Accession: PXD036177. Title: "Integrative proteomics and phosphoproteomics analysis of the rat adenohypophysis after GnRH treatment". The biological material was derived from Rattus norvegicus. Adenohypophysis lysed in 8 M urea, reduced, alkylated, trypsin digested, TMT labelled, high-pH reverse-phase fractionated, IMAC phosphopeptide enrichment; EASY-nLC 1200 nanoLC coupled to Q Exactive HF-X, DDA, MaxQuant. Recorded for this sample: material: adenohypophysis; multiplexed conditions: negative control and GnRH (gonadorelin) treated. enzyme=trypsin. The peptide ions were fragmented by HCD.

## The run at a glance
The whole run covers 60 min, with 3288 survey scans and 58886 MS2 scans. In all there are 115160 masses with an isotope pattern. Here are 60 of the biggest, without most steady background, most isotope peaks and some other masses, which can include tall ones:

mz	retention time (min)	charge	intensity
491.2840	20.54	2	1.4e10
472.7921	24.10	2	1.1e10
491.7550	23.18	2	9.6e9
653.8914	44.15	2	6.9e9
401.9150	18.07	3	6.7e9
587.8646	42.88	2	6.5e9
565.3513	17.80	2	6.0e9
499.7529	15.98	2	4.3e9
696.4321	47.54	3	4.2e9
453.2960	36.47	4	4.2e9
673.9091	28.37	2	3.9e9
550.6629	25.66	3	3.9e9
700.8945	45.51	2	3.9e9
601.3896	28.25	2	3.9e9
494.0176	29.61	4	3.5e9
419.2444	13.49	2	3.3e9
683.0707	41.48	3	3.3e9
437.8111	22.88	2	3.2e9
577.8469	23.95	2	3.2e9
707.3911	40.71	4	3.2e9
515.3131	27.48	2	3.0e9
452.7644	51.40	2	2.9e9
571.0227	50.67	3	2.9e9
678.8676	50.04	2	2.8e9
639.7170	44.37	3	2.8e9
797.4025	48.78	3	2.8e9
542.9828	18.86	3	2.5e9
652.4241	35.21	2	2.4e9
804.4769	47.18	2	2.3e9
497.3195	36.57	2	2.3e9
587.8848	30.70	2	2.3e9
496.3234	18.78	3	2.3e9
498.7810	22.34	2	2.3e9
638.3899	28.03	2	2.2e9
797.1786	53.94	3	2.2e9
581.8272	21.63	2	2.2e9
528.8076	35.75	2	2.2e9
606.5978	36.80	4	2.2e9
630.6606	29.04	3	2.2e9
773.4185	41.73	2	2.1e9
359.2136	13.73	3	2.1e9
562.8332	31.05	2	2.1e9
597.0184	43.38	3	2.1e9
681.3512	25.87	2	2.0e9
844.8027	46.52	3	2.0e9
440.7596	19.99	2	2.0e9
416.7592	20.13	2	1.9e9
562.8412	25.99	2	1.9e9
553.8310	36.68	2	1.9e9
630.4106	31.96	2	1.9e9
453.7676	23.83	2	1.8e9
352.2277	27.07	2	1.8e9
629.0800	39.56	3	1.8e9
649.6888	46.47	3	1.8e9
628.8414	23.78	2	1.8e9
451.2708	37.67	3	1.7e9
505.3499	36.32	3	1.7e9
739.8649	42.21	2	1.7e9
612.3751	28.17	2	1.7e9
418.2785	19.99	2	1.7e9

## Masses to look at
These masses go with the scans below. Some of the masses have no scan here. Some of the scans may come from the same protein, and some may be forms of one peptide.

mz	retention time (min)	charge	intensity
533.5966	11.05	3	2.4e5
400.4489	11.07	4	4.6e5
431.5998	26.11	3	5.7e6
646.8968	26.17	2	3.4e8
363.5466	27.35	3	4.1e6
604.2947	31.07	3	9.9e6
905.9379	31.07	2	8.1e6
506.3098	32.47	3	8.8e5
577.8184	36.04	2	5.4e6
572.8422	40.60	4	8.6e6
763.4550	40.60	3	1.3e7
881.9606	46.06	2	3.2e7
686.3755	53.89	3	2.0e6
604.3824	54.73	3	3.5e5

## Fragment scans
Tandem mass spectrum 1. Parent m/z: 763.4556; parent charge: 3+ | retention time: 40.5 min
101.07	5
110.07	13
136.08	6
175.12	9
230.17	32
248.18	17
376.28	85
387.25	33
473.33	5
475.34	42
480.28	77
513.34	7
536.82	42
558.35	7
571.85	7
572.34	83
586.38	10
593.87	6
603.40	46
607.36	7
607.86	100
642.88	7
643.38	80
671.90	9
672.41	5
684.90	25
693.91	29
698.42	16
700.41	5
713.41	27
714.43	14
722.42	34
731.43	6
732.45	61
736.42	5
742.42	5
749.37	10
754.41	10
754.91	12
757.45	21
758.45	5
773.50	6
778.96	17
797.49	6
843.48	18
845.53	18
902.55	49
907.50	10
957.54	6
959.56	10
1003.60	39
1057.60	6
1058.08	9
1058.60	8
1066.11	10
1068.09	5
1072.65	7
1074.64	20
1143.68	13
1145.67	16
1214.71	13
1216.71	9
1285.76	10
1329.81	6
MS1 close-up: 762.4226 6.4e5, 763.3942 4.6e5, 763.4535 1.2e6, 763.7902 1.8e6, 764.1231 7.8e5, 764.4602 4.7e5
Hits:
* [+229.1629]-K[+229.1629]ADADLAAATGLEQVK[+229.1629] [very strong]
From: Protein CUSTOS (Custos, Q5I034)
Fragment annotation: 376.28 is y1, 475.34 is y2, 603.40 is y3, 732.45 is y4, 845.53 is y5, 902.55 is y6, 1003.60 is y7, 1074.64 is y8, 1145.67 is y9, 1216.71 is y10, 1329.81 is y11, 773.50 is b3, 387.25 is b3++, 959.56 is b5, 480.28 is b5++, 1072.65 is b6, 536.82 is b6++, 1143.68 is b7, 572.34 is b7++, 1214.71 is b8, 607.86 is b8++, 1285.76 is b9, 643.38 is b9++, 693.91 is b10++, 722.42 is b11++, 778.96 is b12++, 843.48 is b13++, 907.50 is b14++, 586.38 is y3-NH3, 684.90 is b10-H2O++, 713.41 is b11-H2O++, 757.45 is prec-H2O+++, 101.07 is Imm-Q, 230.17 is intact tag

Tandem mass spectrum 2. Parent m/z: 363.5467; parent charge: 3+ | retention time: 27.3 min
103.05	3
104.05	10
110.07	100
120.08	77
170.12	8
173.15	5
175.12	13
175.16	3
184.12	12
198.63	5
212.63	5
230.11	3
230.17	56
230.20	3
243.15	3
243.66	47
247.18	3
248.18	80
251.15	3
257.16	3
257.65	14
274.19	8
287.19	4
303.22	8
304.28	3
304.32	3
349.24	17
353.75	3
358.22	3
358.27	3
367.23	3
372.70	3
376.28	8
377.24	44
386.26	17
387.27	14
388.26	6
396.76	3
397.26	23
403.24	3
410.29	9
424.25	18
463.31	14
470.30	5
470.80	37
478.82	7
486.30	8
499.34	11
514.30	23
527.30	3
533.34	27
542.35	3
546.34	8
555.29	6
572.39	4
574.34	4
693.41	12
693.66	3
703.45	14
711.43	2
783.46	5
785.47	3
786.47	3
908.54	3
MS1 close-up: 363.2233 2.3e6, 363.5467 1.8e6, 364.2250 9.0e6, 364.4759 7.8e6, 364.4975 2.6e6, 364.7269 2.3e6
Hits:
* [+229.1629]-HGMFLVR [strong]
From: Crk-like protein (Crkl, Q5U2U2)
Fragment annotation: 175.12 is y1, 274.19 is y2, 387.27 is y3, 367.23 is b1, 184.12 is b1++, 424.25 is b2, 212.63 is b2++, 555.29 is b3, 257.16 is y2-NH3, 527.30 is a3, 104.05 is Imm-M, 110.07 is Imm-H, 120.08 is Imm-F, 230.17 is intact tag

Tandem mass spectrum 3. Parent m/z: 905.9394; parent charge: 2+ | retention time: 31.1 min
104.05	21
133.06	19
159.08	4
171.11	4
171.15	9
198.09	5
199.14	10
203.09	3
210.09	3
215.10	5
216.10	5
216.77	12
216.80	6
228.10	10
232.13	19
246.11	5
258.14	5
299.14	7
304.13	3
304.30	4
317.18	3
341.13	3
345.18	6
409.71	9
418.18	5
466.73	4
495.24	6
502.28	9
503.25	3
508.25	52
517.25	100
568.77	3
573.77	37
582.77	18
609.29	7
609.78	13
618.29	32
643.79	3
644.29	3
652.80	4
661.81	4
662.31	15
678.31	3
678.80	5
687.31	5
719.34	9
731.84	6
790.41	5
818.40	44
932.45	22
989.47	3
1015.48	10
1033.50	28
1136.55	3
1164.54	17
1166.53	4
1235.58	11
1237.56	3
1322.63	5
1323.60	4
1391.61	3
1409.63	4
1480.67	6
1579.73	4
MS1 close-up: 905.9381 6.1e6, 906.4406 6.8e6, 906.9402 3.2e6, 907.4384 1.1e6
Hits:
* [+229.1629]-GSGAC[+57.0215]GVNTMASSAVVN [very strong]
From: Cathepsin F (Ctsf, Q499S6)
Fragment annotation: 133.06 is y1, 232.13 is y2, 502.28 is b4, 662.31 is b5, 719.34 is b6, 818.40 is b7, 932.45 is b8, 1033.50 is b9, 1164.54 is b10, 1235.58 is b11, 1409.63 is b13, 1480.67 is b14, 1579.73 is b15, 215.10 is y2-NH3, 1015.48 is b9-H2O, 790.41 is a7, 1136.55 is a10, 198.09 is int. SGA-H2O, 216.10 is int. SGA, 228.10 is int. ASS-H2O, 246.11 is int. ASS, 258.14 is int. SAV, 304.13 is int. TMA, 345.18 is int. SSAV, 104.05 is Imm-M

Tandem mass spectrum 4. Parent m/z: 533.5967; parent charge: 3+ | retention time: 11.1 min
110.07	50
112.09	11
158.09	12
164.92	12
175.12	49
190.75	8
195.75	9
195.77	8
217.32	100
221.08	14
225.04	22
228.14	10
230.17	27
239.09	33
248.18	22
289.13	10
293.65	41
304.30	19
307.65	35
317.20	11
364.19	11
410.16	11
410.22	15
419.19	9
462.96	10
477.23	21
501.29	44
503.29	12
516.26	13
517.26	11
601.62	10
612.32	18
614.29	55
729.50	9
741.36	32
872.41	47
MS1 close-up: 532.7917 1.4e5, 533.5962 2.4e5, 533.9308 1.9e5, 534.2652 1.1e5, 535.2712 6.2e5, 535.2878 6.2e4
Hits:
* [+229.1629]-SC[+57.0215]HIMEASHAAR [very strong]
From: Protein SERAC1 (Serac1, A0ABK0L0E4)
Fragment annotation: 175.12 is y1, 612.32 is y6, 741.36 is y7, 872.41 is y8, 317.20 is b1, 477.23 is b2, 614.29 is b3, 307.65 is b3++, 364.19 is b4++, 158.09 is y1-NH3, 110.07 is Imm-H, 112.09 is Imm-R-NH3, 230.17 is intact tag

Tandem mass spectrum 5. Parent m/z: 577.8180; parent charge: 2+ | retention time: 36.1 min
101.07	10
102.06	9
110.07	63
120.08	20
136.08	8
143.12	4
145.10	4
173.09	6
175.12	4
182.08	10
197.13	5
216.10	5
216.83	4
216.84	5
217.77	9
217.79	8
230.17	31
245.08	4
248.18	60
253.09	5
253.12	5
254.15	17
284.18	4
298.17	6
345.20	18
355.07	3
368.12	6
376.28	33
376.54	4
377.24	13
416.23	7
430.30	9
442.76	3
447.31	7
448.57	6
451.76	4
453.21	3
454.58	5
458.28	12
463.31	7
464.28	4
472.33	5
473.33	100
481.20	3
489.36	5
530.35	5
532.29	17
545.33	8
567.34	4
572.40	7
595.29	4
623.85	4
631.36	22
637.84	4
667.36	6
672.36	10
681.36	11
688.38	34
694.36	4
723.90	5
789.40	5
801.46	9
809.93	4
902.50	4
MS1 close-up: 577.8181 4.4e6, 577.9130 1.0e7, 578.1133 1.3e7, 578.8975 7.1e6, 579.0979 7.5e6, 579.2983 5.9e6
Hits:
* [+229.1629]-GSSAVGLTAY [moderate]
From: DNA replication licensing factor MCM4 (Mcm4, A6JSR9), if the peptide is right
Fragment annotation: 182.08 is y1, 253.12 is y2, 532.29 is b4, 631.36 is b5, 688.38 is b6, 801.46 is b7, 902.50 is b8, 136.08 is Imm-Y, 230.17 is intact tag

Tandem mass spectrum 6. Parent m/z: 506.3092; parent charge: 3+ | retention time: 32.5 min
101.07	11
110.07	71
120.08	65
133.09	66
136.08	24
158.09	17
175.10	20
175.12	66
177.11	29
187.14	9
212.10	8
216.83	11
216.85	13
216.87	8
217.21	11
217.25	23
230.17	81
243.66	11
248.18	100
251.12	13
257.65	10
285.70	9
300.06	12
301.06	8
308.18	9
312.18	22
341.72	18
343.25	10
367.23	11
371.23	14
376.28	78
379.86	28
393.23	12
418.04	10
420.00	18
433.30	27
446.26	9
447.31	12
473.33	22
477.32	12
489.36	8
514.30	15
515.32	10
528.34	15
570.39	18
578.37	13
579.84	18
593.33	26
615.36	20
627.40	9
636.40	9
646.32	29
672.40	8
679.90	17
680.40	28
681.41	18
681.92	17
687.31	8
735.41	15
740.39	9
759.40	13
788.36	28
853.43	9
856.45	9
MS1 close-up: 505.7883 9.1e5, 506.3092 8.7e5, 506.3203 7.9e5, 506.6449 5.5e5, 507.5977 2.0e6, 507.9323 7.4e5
Hits:
* [+229.1629]-K[+229.1629]EELAEALR [strong]
From: DNA replication licensing factor MCM4 (Mcm4, A6JSR9)
Fragment annotation: 175.12 is y1, 672.40 is y6, 515.32 is b5++, 579.84 is b6++, 615.36 is b7++, 158.09 is y1-NH3, 230.17 is intact tag

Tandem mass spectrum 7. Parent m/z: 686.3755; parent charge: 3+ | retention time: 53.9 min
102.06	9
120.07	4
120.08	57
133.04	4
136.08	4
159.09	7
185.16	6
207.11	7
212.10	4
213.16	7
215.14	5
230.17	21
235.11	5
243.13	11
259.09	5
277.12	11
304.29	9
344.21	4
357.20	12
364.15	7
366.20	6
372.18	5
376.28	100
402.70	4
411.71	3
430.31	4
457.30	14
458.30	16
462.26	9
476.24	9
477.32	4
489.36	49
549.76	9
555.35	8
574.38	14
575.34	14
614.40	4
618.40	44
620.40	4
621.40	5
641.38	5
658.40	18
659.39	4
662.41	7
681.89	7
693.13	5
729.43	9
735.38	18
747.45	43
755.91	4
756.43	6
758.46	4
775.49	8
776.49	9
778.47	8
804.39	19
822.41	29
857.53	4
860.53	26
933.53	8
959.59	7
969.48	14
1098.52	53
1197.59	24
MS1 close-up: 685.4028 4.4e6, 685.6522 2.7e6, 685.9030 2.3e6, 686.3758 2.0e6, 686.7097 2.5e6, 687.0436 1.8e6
Hits:
* [+229.1629]-TMLC[+57.0215]SFEVLEELK[+229.1629] [very strong]
From: Cathepsin F (Ctsf, Q499S6)
Fragment annotation: 376.28 is y1, 489.36 is y2, 618.40 is y3, 747.45 is y4, 860.53 is y5, 959.59 is y6, 462.26 is b2, 575.34 is b3, 735.38 is b4, 822.41 is b5, 969.48 is b6, 1098.52 is b7, 1197.59 is b8, 729.43 is y4-H2O, 804.39 is b5-H2O, 185.16 is int. VL-CO, 207.11 is int. SF-CO, 213.16 is int. VL, 215.14 is int. LE-CO, 235.11 is int. SF, 243.13 is int. LE, 259.09 is int. EE, 277.12 is int. FE, 364.15 is int. SFE, 372.18 is int. LEE, 102.06 is Imm-E, 120.08 is Imm-F, 133.04 is Imm-C(cam), 230.17 is intact tag

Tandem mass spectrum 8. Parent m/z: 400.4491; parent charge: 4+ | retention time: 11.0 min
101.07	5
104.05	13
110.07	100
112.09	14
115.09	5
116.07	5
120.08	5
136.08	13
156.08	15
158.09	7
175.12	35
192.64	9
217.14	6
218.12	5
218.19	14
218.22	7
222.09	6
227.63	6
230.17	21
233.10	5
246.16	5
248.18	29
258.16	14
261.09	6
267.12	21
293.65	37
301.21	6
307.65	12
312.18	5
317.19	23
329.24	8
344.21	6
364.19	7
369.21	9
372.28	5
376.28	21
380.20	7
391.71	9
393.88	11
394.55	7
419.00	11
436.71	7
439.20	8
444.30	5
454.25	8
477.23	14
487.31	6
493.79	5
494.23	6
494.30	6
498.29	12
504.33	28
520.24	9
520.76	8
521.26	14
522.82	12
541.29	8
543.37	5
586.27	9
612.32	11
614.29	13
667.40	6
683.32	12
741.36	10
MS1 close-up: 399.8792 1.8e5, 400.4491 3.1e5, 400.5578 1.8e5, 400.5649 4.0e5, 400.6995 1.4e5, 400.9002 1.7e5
Same neutral mass as scan 4, at another charge and at about the same time. Shared peaks include scan 4's b2, b3, b3++, b4++, y1, y6 and y7.
Hits:
* [+229.1629]-SC[+57.0215]HIMEASHAAR [very strong]
From: Protein SERAC1 (Serac1, A0ABK0L0E4)
Fragment annotation: 175.12 is y1, 246.16 is y2, 317.19 is y3, 454.25 is y4, 227.63 is y4++, 541.29 is y5, 612.32 is y6, 741.36 is y7, 436.71 is y8++, 477.23 is b2, 614.29 is b3, 307.65 is b3++, 364.19 is b4++, 494.23 is b6++, 158.09 is y1-NH3, 104.05 is Imm-M, 110.07 is Imm-H, 112.09 is Imm-R-NH3, 230.17 is intact tag

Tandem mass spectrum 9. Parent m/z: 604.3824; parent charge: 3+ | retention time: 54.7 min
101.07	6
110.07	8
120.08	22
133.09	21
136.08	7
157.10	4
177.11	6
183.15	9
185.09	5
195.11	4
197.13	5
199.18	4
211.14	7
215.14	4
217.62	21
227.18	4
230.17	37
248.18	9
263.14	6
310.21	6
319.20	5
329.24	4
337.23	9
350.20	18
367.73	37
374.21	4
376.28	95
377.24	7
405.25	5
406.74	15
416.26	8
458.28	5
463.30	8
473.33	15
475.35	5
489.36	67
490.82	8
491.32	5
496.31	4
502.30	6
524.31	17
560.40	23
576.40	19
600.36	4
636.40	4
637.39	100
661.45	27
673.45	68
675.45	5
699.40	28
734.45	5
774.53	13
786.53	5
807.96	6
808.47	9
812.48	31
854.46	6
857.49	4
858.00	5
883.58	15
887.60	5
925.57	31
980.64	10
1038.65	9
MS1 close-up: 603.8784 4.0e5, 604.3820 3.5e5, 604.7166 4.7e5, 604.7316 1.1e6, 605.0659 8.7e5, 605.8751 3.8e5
Hits:
* [+229.1629]-FFLPPPPLPSLK[+229.1629] [very strong]
From: Protein SERAC1 (Serac1, A0ABK0L0E4)
Fragment annotation: 376.28 is y1, 489.36 is y2, 576.40 is y3, 673.45 is y4, 337.23 is y4++, 786.53 is y5, 883.58 is y6, 980.64 is y7, 490.82 is y7++, 377.24 is b1, 524.31 is b2, 637.39 is b3, 734.45 is b4, 496.31 is a2, 157.10 is int. PS-CO, 183.15 is int. LP-CO, 185.09 is int. PS, 195.11 is int. PP, 211.14 is int. LP, 405.25 is int. LPPP, 502.30 is int. PPPPL, 120.08 is Imm-F, 230.17 is intact tag
Further peaks fit a co-eluting peptide: [+229.1629]-NLQNLLILTAIK[+229.1629]/3 at m/z 604.73, with 560.40 is y3, 661.45 is y4, 699.40 is b4, 774.53 is y5, 812.48 is b5, 925.57 is b6, 1038.65 is b7

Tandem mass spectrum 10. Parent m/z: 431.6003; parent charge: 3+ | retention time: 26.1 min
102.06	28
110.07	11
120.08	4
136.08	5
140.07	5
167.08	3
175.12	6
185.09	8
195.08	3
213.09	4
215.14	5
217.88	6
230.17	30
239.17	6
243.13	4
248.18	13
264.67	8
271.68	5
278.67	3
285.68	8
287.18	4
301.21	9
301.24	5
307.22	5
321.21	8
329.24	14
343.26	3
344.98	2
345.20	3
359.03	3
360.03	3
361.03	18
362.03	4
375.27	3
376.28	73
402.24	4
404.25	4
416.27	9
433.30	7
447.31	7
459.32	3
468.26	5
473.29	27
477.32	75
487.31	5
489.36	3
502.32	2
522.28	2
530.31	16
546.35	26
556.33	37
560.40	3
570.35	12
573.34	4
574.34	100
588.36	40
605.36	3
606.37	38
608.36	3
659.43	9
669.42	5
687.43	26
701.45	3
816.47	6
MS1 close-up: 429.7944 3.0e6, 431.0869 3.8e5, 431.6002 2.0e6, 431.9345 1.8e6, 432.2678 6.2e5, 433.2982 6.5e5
Hits:
* [+229.1629]-VSGTLETK[+229.1629] [very strong]
From: Non-selective voltage-gated ion channel VDAC2 (Vdac2, P81155)
Fragment annotation: 376.28 is y1, 477.32 is y2, 239.17 is y2++, 606.37 is y3, 329.24 is b1, 416.27 is b2, 473.29 is b3, 574.34 is b4, 687.43 is b5, 816.47 is b6, 459.32 is y2-H2O, 588.36 is y3-H2O, 701.45 is y4-H2O, 402.24 is y5-NH3++, 556.33 is b4-H2O, 669.42 is b5-H2O, 301.24 is a1, 546.35 is a4, 659.43 is a5, 215.14 is int. TL, 243.13 is int. LE, 102.06 is Imm-E, 230.17 is intact tag

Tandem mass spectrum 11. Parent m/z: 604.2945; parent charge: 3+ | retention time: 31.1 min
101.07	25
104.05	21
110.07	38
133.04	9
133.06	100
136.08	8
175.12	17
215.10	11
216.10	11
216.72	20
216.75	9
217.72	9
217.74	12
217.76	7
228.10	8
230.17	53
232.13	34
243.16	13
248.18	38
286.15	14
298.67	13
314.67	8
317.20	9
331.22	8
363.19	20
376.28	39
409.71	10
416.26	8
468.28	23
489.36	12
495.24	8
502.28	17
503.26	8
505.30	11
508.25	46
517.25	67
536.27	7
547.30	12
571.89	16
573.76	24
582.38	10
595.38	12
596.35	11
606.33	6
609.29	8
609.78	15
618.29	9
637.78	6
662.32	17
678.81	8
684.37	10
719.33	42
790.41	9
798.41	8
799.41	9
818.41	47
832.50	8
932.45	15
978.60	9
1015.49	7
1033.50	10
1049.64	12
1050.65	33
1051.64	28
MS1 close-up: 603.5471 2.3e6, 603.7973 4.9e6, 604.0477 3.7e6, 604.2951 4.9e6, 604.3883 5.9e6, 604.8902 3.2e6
Same neutral mass as scan 3, in a different charge state and at about the same time. Recurring here: that scan's b4, b5, b6, b7, b8, b9, y1 and y2.
Hits:
* [+229.1629]-GSGAC[+57.0215]GVNTMASSAVVN [very strong]
From: Cathepsin F (Ctsf, Q499S6)
Fragment annotation: 133.06 is y1, 232.13 is y2, 502.28 is b4, 662.32 is b5, 719.33 is b6, 818.41 is b7, 932.45 is b8, 1033.50 is b9, 215.10 is y2-NH3, 1015.49 is b9-H2O, 790.41 is a7, 216.10 is int. SGA, 104.05 is Imm-M, 133.04 is Imm-C(cam), 230.17 is intact tag

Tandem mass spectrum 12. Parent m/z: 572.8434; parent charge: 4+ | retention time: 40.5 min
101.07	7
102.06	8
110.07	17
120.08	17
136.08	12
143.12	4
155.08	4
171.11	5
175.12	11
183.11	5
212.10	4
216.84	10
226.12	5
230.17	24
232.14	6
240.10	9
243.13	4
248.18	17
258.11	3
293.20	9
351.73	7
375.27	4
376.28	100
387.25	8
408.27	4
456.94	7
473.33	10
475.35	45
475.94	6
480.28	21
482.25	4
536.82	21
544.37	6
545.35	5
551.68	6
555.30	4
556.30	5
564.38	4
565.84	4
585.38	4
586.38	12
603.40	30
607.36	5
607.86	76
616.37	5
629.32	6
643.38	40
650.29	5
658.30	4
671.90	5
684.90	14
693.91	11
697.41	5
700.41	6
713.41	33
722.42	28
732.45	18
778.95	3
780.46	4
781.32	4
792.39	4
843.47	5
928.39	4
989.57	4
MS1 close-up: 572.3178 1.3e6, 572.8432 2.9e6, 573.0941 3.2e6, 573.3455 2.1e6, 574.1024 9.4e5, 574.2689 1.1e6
The same neutral mass as scan 1, at another charge and at about the same time. The peaks in common include scan 1's b9++, b10++, b11++, b13++, y1, y2, y3 and y4.
Hits:
* [+229.1629]-K[+229.1629]ADADLAAATGLEQVK[+229.1629] [very strong]
From: Protein CUSTOS (Custos, Q5I034)
Fragment annotation: 376.28 is y1, 475.35 is y2, 603.40 is y3, 732.45 is y4, 387.25 is b3++, 480.28 is b5++, 536.82 is b6++, 607.86 is b8++, 643.38 is b9++, 693.91 is b10++, 722.42 is b11++, 843.47 is b13++, 586.38 is y3-NH3, 684.90 is b10-H2O++, 713.41 is b11-H2O++, 143.12 is int. GL-CO, 171.11 is int. GL, 240.10 is int. EQ-H2O, 243.13 is int. LE, 258.11 is int. EQ, 101.07 is Imm-Q, 102.06 is Imm-E, 230.17 is intact tag

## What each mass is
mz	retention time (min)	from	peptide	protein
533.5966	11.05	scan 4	[+229.1629]-SC[+57.0215]HIMEASHAAR	Serac1
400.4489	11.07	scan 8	[+229.1629]-SC[+57.0215]HIMEASHAAR	Serac1
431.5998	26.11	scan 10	[+229.1629]-VSGTLETK[+229.1629]	Vdac2
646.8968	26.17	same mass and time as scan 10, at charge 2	[+229.1629]-VSGTLETK[+229.1629]	Vdac2
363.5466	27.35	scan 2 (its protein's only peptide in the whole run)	[+229.1629]-HGMFLVR	Crkl (rests on one peptide)
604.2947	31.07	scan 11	[+229.1629]-GSGAC[+57.0215]GVNTMASSAVVN	Ctsf
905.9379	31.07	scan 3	[+229.1629]-GSGAC[+57.0215]GVNTMASSAVVN	Ctsf
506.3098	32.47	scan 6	[+229.1629]-K[+229.1629]EELAEALR	Mcm4
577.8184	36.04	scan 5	[+229.1629]-GSSAVGLTAY (uncertain)	Mcm4, if the peptide is right
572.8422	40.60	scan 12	[+229.1629]-K[+229.1629]ADADLAAATGLEQVK[+229.1629]	Custos
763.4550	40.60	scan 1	[+229.1629]-K[+229.1629]ADADLAAATGLEQVK[+229.1629]	Custos
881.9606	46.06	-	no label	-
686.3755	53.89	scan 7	[+229.1629]-TMLC[+57.0215]SFEVLEELK[+229.1629]	Ctsf
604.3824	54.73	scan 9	[+229.1629]-FFLPPPPLPSLK[+229.1629]	Serac1

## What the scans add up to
- Scans 3, 7 and 11: 2 peptides of Cathepsin F (Ctsf, Q499S6). These scans cover residues 105-117 and 446-462 of its 462 residues.
- Scans 4, 8 and 9: 2 peptides of Protein SERAC1 (Serac1, A0ABK0L0E4). These scans cover residues 198-209 and 357-368 of its 661 residues.